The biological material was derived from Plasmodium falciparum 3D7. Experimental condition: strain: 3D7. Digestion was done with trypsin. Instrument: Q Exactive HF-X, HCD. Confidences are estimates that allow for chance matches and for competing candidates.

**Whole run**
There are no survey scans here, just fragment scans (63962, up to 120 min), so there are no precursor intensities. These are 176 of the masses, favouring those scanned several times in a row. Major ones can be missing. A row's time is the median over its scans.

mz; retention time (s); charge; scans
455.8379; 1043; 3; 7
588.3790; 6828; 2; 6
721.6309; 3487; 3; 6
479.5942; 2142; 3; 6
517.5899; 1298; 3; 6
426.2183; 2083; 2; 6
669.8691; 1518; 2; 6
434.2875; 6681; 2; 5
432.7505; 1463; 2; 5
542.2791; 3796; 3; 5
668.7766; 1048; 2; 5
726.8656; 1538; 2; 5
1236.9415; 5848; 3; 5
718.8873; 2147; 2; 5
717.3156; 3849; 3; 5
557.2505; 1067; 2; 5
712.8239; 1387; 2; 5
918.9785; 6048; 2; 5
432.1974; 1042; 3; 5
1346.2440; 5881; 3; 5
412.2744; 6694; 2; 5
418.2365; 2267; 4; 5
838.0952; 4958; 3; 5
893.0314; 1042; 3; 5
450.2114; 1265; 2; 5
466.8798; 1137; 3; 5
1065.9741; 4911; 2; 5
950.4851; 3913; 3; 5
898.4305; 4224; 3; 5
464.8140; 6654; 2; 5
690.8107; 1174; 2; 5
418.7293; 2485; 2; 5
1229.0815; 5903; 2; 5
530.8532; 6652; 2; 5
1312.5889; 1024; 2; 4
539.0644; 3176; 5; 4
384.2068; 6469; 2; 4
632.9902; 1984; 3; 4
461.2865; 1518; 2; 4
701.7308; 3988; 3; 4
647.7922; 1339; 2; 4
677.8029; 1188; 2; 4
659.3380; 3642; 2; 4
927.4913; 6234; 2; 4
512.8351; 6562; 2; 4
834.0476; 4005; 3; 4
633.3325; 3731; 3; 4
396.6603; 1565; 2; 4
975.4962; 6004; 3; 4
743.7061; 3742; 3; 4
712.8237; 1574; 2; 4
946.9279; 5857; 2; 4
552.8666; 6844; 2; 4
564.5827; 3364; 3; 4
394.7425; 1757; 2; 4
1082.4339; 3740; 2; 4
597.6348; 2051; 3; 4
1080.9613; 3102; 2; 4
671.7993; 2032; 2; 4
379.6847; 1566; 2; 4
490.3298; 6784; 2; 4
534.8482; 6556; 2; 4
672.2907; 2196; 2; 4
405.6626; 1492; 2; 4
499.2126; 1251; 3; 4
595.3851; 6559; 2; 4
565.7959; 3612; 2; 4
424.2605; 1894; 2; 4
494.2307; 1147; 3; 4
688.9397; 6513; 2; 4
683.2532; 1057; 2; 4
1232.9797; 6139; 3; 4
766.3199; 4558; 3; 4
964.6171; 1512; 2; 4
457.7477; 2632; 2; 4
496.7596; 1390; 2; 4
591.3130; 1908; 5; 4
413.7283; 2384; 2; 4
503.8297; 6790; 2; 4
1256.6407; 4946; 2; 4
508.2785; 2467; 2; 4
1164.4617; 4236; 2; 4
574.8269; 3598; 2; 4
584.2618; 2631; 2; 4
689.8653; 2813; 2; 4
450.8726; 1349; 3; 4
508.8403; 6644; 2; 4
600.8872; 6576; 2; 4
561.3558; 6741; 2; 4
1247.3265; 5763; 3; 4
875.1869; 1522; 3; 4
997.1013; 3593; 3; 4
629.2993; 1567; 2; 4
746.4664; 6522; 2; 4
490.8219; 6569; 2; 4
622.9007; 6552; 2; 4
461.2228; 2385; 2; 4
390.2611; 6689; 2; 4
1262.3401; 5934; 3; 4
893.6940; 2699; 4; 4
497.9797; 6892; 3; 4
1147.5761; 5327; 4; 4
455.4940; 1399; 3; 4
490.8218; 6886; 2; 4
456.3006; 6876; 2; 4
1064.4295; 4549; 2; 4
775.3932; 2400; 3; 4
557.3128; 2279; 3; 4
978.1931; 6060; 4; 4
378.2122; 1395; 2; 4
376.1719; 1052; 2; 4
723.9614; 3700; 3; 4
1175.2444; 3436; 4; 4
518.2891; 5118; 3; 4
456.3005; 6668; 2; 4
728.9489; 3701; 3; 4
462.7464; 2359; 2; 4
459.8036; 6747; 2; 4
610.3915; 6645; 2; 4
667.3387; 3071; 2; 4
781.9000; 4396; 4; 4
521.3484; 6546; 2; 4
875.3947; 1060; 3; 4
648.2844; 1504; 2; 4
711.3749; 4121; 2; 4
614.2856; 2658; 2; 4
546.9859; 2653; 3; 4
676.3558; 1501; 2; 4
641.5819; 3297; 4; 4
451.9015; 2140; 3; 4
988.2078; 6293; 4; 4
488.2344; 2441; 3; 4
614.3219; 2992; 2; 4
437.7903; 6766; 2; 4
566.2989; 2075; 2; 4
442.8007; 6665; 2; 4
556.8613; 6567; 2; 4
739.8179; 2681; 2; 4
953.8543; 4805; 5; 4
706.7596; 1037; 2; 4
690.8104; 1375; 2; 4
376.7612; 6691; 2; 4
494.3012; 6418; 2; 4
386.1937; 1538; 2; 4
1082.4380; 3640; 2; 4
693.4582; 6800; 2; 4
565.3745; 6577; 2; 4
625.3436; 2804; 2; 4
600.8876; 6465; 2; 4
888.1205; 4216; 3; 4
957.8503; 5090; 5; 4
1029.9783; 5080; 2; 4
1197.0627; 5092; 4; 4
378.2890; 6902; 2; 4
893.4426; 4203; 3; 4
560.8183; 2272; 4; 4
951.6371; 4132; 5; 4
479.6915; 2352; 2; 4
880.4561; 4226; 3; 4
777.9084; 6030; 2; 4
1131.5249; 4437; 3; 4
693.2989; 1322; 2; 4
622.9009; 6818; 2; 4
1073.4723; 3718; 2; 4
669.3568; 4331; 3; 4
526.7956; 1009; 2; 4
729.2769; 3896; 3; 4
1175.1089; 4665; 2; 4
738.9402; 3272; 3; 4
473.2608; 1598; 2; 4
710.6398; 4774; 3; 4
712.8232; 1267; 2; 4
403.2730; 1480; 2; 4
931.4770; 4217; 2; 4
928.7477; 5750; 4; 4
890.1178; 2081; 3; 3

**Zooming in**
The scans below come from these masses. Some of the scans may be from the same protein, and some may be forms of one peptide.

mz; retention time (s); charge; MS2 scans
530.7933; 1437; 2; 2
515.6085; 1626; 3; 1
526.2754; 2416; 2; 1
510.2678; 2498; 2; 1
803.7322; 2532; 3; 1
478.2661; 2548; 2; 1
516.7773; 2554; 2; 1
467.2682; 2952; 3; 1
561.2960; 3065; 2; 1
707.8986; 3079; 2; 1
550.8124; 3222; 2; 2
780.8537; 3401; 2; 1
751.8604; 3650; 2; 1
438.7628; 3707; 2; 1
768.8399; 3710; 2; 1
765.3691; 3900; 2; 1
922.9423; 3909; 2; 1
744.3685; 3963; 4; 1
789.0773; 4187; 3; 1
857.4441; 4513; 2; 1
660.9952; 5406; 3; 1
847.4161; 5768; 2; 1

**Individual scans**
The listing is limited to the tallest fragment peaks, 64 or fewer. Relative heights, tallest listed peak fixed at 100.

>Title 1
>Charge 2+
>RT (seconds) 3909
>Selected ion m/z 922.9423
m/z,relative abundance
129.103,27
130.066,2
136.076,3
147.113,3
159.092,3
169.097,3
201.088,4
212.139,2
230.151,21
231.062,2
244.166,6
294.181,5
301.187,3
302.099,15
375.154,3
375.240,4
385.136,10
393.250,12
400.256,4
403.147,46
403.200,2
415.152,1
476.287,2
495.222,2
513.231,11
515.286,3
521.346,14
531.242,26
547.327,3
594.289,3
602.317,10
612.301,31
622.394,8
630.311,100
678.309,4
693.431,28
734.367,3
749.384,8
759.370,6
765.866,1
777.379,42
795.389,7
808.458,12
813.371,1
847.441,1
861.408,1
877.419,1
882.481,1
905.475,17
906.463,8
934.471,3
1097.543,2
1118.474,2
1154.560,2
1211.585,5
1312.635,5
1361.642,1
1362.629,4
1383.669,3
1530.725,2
Explained peaks: y3 (403.200), y6 (734.367), y7 (847.441), y8 (934.471), y9 (1097.543), y10 (1154.560), y11 (1211.585), y12 (1312.635), y13 (1383.669), y15-H2O++ (813.371), imm Y (136.076)
Interpretation: ISEMATGGYSIMSLNNR picked at isotope +1 - 0.90

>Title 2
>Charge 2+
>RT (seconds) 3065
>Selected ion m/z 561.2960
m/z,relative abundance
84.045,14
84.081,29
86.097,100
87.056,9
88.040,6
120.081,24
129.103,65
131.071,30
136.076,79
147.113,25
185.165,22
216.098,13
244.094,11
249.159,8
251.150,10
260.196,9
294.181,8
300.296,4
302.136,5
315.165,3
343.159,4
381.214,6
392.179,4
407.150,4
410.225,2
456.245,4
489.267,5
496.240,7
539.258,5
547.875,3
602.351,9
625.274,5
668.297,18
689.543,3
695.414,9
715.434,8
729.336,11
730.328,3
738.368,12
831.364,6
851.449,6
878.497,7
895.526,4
Explained peaks: y1 (147.113), y2 (260.196), y4 (489.267), y5 (602.351), y6 (715.434), y7 (878.497), b2 (244.094), b3 (407.150), y1-H2O (129.103), a1 (87.056), a2 (216.098), int. LND (343.159), int. ILND (456.245), imm E-H2O (84.045), imm K-NH3 (84.081), imm L/I (86.097), imm D (88.040), imm Y (136.076)
Interpretation: NEYILNDIK - 0.99

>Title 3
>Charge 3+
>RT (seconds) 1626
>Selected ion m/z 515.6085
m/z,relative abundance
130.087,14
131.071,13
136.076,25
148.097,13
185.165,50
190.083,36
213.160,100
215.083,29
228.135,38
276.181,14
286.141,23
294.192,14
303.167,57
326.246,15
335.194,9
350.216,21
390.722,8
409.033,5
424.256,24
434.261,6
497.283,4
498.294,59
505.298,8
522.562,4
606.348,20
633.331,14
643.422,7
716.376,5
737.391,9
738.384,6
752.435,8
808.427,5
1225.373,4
Explained peaks: y3 (335.194), y4 (434.261), y5 (505.298), y6 (606.348), y7 (737.391), y14++ (716.376), b8 (808.427), y1-NH3 (130.087)
Interpretation: IKEHGGSVMTAVSTK - 0.90

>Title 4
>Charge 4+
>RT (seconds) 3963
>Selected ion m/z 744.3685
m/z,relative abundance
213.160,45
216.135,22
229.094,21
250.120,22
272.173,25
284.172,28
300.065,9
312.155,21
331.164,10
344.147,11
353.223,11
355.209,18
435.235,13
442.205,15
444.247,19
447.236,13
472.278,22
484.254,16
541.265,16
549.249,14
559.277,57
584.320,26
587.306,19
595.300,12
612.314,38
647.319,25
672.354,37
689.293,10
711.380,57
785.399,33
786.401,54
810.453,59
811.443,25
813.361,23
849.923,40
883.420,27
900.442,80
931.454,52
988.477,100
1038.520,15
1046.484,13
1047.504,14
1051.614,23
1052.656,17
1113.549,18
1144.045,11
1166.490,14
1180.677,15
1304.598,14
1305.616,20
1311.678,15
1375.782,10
Explained peaks: y2 (284.172), y3 (355.209), y4 (484.254), y5 (612.314), y6 (711.380), y7 (810.453), y9 (1051.614), y10 (1180.677), y13++ (785.399), y14++ (849.923), y15++ (931.454), y16++ (988.477), b2 (216.135), b3 (331.164), b4 (444.247), b5 (559.277), b6 (672.354), b7 (786.401), b8 (900.442), b10 (1113.549), b5-H2O (541.265), b8-NH3 (883.420), b8-NH3++ (442.205), int. IV (213.160), int. NN (229.094), int. DLD (344.147)
Interpretation: SKDLDINNVNYEEEMEKIVVQEAHK - 0.99

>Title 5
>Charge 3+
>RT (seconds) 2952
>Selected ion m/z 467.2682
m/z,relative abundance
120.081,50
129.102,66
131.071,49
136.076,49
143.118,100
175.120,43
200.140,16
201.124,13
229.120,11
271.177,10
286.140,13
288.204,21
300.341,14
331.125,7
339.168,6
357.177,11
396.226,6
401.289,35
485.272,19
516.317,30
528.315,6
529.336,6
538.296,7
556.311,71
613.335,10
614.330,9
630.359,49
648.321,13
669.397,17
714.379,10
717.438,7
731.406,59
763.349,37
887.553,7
Explained peaks: y1 (175.120), y2 (288.204), y3 (401.289), y4 (516.317), y5 (630.359), y6 (731.406), b2 (200.140), b5 (485.272), b6 (556.311), b7 (669.397), y2-NH3 (271.177), y6-NH3 (714.379), b4-H2O (396.226), b6-H2O (538.296), a6 (528.315), int. DL-CO (201.124), int. DL (229.120), int. AVD (286.140), int. TND (331.125), int. AVDA (357.177)
Interpretation: KAVDAAITNDLLR - 0.99

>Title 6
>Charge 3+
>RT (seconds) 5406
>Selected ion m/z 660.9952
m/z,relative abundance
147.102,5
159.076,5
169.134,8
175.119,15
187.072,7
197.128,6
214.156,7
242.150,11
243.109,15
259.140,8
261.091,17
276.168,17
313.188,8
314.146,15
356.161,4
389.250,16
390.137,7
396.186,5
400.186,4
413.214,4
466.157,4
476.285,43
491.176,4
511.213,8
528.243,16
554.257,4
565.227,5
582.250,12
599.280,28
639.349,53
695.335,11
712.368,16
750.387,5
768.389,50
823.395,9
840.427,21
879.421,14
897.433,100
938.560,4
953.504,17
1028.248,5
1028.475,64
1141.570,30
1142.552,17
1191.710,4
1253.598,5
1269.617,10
Explained peaks: y1 (175.119), y2 (276.168), y3 (389.250), y4 (476.285), y5 (639.349), y6 (768.389), y7 (897.433), y8 (1028.475), y9 (1141.570), y10 (1269.617), b2 (187.072), b4 (400.186), b5 (528.243), b6 (599.280), b7 (712.368), b8 (840.427), b9 (953.504), y2-NH3 (259.140), y6-H2O (750.387), y7-H2O (879.421), b5-NH3 (511.213), b6-NH3 (582.250), b7-NH3 (695.335), b8-NH3 (823.395), a2 (159.076), int. IQ-CO (214.156), int. IQ (242.150), int. NQ (243.109), int. ME (261.091), int. QAI (313.188), int. NQA (314.146), int. MEE (390.137), int. VNQA (413.214)
Interpretation: ADVNQAIQIMEEYSITR - 0.99

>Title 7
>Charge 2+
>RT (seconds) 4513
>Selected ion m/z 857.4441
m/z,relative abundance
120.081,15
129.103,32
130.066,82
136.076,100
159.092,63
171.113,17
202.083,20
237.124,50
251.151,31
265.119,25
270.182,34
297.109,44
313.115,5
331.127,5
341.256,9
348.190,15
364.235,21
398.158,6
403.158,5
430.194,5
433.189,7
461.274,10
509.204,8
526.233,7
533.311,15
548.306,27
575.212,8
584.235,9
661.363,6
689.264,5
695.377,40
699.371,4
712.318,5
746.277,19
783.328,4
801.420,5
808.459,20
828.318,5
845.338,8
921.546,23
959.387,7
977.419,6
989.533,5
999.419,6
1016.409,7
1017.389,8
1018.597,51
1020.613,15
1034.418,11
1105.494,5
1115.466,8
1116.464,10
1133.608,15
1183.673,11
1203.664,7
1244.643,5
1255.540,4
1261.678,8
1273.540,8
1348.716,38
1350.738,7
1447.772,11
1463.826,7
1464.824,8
Explained peaks: y3 (348.190), y4 (461.274), y5 (548.306), y6 (695.377), y7 (808.459), y8 (921.546), y9 (1020.613), y10 (1183.673), b2 (202.083), b4 (403.158), y1-H2O (129.103), imm F (120.081), imm Y (136.076)
Interpretation: SNSNQYVLIFSLSNK - 0.99

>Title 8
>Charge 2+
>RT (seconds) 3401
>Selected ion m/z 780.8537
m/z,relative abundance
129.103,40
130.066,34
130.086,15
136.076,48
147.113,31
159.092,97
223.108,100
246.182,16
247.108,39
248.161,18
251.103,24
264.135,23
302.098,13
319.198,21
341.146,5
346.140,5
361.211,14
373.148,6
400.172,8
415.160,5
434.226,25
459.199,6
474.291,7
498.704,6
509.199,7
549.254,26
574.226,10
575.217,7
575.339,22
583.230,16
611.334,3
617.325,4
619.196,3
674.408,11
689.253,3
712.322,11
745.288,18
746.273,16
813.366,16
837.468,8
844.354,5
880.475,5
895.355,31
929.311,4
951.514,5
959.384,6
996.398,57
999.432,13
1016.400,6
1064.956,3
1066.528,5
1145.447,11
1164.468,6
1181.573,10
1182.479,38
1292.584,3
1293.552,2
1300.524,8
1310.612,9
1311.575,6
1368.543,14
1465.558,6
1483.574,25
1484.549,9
Explained peaks: y1 (147.113), y2 (246.182), y3 (361.211), y4 (474.291), y5 (575.339), y6 (674.408), y7 (837.468), y8 (951.514), y9 (1066.528), y10 (1181.573), y11 (1310.612), b2 (251.103), y1-H2O (129.103), y1-NH3 (130.086), y11-H2O (1292.584), b10-H2O (1182.479), a2 (223.108), imm Y (136.076)
Interpretation: SYEDDNYVTIDVK - 0.99

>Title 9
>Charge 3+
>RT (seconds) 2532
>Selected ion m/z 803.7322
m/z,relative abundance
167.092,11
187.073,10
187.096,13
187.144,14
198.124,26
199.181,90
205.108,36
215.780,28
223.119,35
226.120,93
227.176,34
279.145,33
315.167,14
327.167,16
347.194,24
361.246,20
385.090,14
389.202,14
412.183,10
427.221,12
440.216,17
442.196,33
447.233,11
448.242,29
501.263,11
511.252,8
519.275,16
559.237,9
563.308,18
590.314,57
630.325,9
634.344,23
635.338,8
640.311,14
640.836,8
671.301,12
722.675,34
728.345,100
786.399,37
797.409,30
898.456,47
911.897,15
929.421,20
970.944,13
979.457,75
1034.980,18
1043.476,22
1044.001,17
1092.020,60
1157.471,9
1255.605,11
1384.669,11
Explained peaks: y3 (361.246), y5 (563.308), y6 (634.344), y7 (797.409), y8 (898.456), y11 (1255.605), y12 (1384.669), y17++ (979.457), y18++ (1043.476), y19++ (1092.020), y19+++ (728.345), b2 (227.176), y17-NH3++ (970.944), y18-NH3++ (1034.980), a2 (199.181), int. PQT (327.167), int. PQTD (442.196), int. PQTDQT (671.301)
Interpretation: LLPQTDQTQENDKTYASDTIK - 0.99

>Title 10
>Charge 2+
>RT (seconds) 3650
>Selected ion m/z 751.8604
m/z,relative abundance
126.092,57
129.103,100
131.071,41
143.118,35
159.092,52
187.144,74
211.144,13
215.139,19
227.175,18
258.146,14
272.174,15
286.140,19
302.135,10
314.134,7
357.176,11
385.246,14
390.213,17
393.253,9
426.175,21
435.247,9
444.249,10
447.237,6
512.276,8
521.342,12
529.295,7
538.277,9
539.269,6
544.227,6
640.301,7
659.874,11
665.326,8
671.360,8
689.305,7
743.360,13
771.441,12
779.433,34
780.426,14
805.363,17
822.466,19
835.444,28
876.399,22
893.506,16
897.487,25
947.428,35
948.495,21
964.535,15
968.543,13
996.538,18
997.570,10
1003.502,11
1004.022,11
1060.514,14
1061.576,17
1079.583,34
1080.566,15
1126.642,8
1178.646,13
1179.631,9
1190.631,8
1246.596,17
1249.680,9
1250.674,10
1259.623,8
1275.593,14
Explained peaks: y3 (390.213), y6 (805.363), y7 (876.399), y8 (947.428), y9 (1060.514), y10 (1246.596), b3-NH3 (426.175), b4-H2O (538.277), b4-NH3 (539.269), precursor-NH3++ (743.360), imm W (159.092)
Interpretation: QQWLAAWNDNTR - 0.99

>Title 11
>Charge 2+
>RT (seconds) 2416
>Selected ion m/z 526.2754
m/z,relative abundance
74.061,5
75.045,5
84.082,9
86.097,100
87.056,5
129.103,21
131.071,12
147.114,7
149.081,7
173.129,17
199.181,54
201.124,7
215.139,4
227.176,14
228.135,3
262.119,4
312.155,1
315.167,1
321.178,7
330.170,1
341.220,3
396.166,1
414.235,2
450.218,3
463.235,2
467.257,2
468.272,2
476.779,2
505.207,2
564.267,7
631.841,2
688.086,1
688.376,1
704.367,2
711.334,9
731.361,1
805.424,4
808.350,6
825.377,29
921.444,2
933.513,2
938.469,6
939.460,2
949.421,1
Explained peaks: y1 (147.114), y3 (321.178), y4 (450.218), y5 (564.267), y6 (711.334), y7 (825.377), y8 (938.469), b2 (227.176), b3 (341.220), y1-H2O (129.103), y7-NH3 (808.350), y8-NH3 (921.444), a2 (199.181), int. LN (228.135), int. NF (262.119), int. NFNE (505.207), imm K-NH3 (84.082), imm L/I (86.097), imm N (87.056)
Interpretation: LLNFNESSK - 0.99

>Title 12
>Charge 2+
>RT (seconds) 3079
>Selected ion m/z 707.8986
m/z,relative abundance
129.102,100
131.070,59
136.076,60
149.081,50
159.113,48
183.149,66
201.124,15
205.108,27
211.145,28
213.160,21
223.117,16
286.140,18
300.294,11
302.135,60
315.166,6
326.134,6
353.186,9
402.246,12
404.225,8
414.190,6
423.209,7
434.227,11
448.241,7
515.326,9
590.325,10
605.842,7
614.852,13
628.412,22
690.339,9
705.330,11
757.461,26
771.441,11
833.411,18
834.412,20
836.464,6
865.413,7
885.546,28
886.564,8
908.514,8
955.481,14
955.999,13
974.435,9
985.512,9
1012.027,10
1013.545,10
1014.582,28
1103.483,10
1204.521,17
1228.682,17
Explained peaks: y3 (402.246), y4 (515.326), y5 (628.412), y6 (757.461), y7 (885.546), y8 (1014.582), y10 (1228.682), y10++ (614.852), b3 (302.135), b9 (1013.545), y10-H2O++ (605.842), a2 (159.113)
Interpretation: SVDVEKELILNR - 0.99

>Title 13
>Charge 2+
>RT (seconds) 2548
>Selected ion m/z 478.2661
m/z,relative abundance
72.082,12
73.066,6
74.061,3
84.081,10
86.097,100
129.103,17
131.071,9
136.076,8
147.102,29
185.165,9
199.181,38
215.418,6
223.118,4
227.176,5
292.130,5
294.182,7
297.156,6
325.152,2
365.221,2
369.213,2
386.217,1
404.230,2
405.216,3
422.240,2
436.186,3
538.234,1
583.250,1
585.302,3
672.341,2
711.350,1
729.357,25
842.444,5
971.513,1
Explained peaks: y2 (294.182), y3 (422.240), y4 (585.302), y5 (672.341), y6 (729.357), y7 (842.444), b2 (227.176), y1-H2O (129.103), y3-H2O (404.230), y3-NH3 (405.216), y6-H2O (711.350), a2 (199.181), int. YQ (292.130), int. GSYQ (436.186), imm K-NH3 (84.081), imm L/I (86.097), imm Y (136.076)
Interpretation: IIGSYQFK - 0.99

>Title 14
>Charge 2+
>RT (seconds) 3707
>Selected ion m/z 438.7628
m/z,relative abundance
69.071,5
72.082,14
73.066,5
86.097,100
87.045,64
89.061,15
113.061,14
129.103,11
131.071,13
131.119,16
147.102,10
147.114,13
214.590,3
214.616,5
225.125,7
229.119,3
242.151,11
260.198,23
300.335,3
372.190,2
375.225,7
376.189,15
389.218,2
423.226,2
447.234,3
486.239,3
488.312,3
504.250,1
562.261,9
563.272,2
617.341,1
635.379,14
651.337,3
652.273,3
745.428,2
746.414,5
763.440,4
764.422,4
Explained peaks: y1 (147.114), y2 (260.198), y3 (375.225), y4 (488.312), y5 (635.379), y6 (763.440), b2 (242.151), b3 (389.218), y1-H2O (129.103), y6-H2O (745.428), y6-NH3 (746.414), b2-NH3 (225.125), b3-NH3 (372.190), int. LD (229.119), int. FLD (376.189), int. QFLD (504.250), imm L/I (86.097)
Interpretation: IQFLDLK - 0.99

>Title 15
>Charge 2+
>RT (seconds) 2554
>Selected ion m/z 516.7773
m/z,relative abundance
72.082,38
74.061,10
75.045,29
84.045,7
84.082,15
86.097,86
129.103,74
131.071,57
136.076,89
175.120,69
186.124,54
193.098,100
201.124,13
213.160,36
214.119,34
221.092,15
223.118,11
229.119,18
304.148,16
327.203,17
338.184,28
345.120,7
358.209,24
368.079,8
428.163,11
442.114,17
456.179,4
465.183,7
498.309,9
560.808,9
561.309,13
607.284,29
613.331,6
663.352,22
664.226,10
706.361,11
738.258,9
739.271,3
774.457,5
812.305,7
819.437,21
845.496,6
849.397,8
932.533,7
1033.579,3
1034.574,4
Explained peaks: y1 (175.120), y2 (338.184), y5 (607.284), y5++ (304.148), y6 (706.361), y7 (819.437), b2 (214.119), b3 (327.203), a2 (186.124), int. VI (213.160), imm V (72.082), imm L/I (86.097), imm Y (136.076)
Interpretation: NVIVPGDYR - 0.98

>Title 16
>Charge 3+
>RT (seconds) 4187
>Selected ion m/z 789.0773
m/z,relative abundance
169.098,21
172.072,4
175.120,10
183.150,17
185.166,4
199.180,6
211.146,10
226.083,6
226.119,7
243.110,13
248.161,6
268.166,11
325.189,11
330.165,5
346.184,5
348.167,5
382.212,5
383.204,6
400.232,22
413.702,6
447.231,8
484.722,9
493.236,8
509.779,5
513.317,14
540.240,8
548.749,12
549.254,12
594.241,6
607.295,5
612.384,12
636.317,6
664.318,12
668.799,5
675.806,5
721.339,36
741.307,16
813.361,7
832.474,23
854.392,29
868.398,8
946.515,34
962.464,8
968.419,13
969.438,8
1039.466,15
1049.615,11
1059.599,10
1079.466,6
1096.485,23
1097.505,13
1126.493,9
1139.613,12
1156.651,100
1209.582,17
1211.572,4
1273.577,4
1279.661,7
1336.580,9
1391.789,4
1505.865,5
Explained peaks: y1 (175.120), y3 (400.232), y4 (513.317), y5 (612.384), y7 (832.474), y8 (946.515), y9 (1059.599), y10 (1156.651), b5 (594.241), b6 (741.307), b7 (854.392), b8++ (484.722), b9 (1096.485), b9++ (548.749), b10 (1209.582), y3-NH3 (383.204), y10-NH3 (1139.613), b9-NH3 (1079.466), b9-NH3++ (540.240), int. NG (172.072), int. LP-CO (183.150), int. LP (211.146), int. PQ (226.119), int. NQ (243.110), int. PLN (325.189), int. PLNG (382.212), b9++ iso1 (549.254)
Interpretation: NNNHNFINQLPLNGYVLPQR - 0.99

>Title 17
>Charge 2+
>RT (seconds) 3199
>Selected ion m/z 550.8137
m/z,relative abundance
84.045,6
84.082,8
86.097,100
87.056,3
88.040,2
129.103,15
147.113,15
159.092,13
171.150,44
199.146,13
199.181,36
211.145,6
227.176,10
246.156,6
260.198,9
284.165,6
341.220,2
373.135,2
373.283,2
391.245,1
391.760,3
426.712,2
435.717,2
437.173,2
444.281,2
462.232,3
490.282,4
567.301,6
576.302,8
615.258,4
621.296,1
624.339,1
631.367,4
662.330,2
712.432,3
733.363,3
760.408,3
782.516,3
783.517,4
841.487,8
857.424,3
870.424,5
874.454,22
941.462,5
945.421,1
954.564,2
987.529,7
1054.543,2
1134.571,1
Explained peaks: y1 (147.113), y2 (260.198), y3 (373.283), y5 (631.367), y6 (760.408), y7 (874.454), y8 (987.529), b2 (227.176), b3 (341.220), y1-H2O (129.103), y7-NH3 (857.424), a2 (199.181), int. NEE (373.135), imm E-H2O (84.045), imm K-NH3 (84.082), imm L/I (86.097), imm N (87.056)
Interpretation: ILNEEELLK - 0.99

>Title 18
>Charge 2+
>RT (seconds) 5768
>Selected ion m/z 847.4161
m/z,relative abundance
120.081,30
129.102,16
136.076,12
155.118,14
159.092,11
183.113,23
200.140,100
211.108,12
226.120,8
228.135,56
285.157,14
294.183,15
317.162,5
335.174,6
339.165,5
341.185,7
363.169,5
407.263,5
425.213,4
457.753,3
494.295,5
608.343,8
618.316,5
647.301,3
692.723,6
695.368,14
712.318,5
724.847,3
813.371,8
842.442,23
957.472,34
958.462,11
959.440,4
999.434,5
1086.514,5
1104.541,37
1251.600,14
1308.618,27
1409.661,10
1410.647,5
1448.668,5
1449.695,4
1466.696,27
Explained peaks: y2 (294.183), y3 (407.263), y4 (494.295), y5 (608.343), y6 (695.368), y7 (842.442), y8 (957.472), y9 (1104.541), y10 (1251.600), y11 (1308.618), y12 (1409.661), y13 (1466.696), b2 (228.135), b3 (285.157), y1-H2O (129.102), y9-H2O (1086.514), y13-H2O (1448.668), y13-NH3 (1449.695), y13-H2O++ (724.847), b2-NH3 (211.108), b5-H2O (425.213), a2 (200.140), int. GTGF (363.169), imm F (120.081)
Interpretation: NLGTGFFDFSNSLFK - 0.99

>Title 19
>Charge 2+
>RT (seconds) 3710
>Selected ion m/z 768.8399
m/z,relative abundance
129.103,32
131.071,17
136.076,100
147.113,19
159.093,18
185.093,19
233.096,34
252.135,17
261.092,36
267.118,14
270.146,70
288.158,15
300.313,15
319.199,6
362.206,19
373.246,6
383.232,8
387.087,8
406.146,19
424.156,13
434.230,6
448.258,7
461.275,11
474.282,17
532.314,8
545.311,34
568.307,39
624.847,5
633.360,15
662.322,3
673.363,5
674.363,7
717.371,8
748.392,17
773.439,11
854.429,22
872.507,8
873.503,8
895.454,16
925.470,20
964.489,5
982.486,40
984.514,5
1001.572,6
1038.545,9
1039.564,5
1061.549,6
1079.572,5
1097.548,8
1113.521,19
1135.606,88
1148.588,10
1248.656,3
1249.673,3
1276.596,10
Explained peaks: y1 (147.113), y3 (362.206), y4 (461.275), y5 (532.314), y6 (633.360), y7 (748.392), y8 (895.454), y9 (982.486), y10 (1113.521), y11 (1276.596), b2 (261.092), b3 (424.156), y1-H2O (129.103), y9-H2O (964.489), b3-H2O (406.146), a2 (233.096), imm Y (136.076)
Interpretation: EMYMSFDTAVNTK - 0.99

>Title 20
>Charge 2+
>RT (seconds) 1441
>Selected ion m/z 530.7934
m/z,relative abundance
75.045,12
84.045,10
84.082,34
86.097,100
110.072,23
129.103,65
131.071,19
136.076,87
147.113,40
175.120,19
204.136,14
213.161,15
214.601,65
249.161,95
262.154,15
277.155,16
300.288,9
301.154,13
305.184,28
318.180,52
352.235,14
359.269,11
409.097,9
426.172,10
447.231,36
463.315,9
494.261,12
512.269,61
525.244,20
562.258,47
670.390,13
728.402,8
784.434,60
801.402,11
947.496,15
Explained peaks: y1 (147.113), y3 (359.269), y6 (670.390), y7 (784.434), y8 (947.496), b2 (277.155), y1-H2O (129.103), a2 (249.161), int. VI (213.161), int. NSSH (426.172), imm K-NH3 (84.082), imm L/I (86.097), imm H (110.072), imm Y (136.076)
Interpretation: LYNSSHVIK - 0.95

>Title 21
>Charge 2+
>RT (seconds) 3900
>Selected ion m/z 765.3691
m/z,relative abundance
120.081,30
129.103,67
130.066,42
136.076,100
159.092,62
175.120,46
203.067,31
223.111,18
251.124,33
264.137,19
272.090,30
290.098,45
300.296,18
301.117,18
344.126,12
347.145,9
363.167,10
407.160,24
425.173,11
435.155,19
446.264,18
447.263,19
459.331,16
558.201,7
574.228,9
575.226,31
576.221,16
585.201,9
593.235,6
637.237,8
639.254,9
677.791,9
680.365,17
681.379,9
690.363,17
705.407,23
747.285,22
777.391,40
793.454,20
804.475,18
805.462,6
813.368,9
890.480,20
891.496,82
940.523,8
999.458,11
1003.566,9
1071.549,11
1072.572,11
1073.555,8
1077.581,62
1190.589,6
Explained peaks: y4 (459.331), y6 (705.407), y7 (804.475), y8 (891.496), y9 (1077.581), b2 (203.067), b3 (290.098), y1-H2O (129.103), b3-H2O (272.090), b4-H2O (435.155), imm Y (136.076), imm W (159.092)
Interpretation: SDSYWSVMDALKK - 0.99

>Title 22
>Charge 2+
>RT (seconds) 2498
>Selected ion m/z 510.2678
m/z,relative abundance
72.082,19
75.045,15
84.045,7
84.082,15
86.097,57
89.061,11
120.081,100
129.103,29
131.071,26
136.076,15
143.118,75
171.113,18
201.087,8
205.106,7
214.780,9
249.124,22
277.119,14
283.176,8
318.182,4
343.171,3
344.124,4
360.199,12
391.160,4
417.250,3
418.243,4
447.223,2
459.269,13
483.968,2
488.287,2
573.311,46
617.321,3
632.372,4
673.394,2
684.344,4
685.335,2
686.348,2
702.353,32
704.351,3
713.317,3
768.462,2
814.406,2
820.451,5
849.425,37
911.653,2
Explained peaks: y3 (360.199), y4 (459.269), y5 (573.311), y6 (702.353), y7 (849.425), b2 (171.113), b3 (318.182), b4 (447.223), y3-NH3 (343.171), y6-H2O (684.344), a2 (143.118), int. FE-CO (249.124), int. FE (277.119), int. FEN (391.160), imm V (72.082), imm E-H2O (84.045), imm L/I (86.097), imm F (120.081)
Interpretation: GIFENVNAR - 0.99

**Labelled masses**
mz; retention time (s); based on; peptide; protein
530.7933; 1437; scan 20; LYNSSHVIK; Replication factor C subunit 1 (O96271)
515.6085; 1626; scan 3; IKEHGGSVMTAVSTK; Replication factor C subunit 1 (O96271)
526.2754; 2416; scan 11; LLNFNESSK; Replication factor C subunit 1 (O96271)
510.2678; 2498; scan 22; GIFENVNAR; Replication factor C subunit 1 (O96271)
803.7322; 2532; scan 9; LLPQTDQTQENDKTYASDTIK; Replication factor C subunit 1 (O96271)
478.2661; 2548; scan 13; IIGSYQFK; Rhoptry neck protein 3 (Q8I4R5)
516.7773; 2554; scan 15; NVIVPGDYR; FACT complex subunit SSRP1 (Q8IL56)
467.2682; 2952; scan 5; KAVDAAITNDLLR; AP2 domain transcription factor AP2-I (Q8IJW6)
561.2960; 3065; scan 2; NEYILNDIK; Rhoptry neck protein 3 (Q8I4R5)
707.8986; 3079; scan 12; SVDVEKELILNR; Rhoptry neck protein 3 (Q8I4R5)
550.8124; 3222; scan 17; ILNEEELLK; Replication factor C subunit 1 (O96271)
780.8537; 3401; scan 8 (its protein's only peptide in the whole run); SYEDDNYVTIDVK; Protein SIS1 (O96212) (rests on one peptide)
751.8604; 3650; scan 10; QQWLAAWNDNTR; AP2 domain transcription factor AP2-I (Q8IJW6)
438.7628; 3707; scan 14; IQFLDLK; Replication factor C subunit 1 (O96271)
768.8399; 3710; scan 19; EMYMSFDTAVNTK; Plasmodium RESA N-terminal domain-containing protein (C0H4Z7)
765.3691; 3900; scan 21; SDSYWSVMDALKK; Rhoptry neck protein 3 (Q8I4R5)
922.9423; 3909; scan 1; ISEMATGGYSIMSLNNR picked at isotope +1; Replication factor C subunit 1 (O96271)
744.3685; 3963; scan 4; SKDLDINNVNYEEEMEKIVVQEAHK; Rhoptry neck protein 3 (Q8I4R5)
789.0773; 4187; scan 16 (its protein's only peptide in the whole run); NNNHNFINQLPLNGYVLPQR; RNA-binding protein Nova-1, putative (Q8ILU3) (rests on one peptide)
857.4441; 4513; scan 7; SNSNQYVLIFSLSNK; FACT complex subunit SSRP1 (Q8IL56)
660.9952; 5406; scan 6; ADVNQAIQIMEEYSITR; Replication factor C subunit 1 (O96271)
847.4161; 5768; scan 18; NLGTGFFDFSNSLFK; Rhoptry neck protein 3 (Q8I4R5)

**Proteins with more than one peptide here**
- Scans 1, 3, 6, 9, 11, 14, 17, 20 and 22: 9 peptides of Replication factor C subunit 1 (PF3D7_0219600, O96271). These scans cover residues 236-250, 288-317, 400-408, 452-468, 585-591, 614-622, 776-792 and 825-833 of its 904 residues.
- Scans 2, 4, 12, 13, 18 and 21: 6 peptides of Rhoptry neck protein 3 (PF3D7_1252100, Q8I4R5). These scans cover residues 185-197, 374-388, 404-415, 664-688, 739-746 and 1340-1348 of its 2215 residues.
- Scans 5 and 10: 2 peptides of AP2 domain transcription factor AP2-I (PF3D7_1007700, Q8IJW6). These scans cover residues 535-546 and 591-603 of its 1597 residues.
- Scans 7 and 15: 2 peptides of FACT complex subunit SSRP1 (PF3D7_1441400, Q8IL56). These scans cover residues 263-277 and 337-345 of its 506 residues.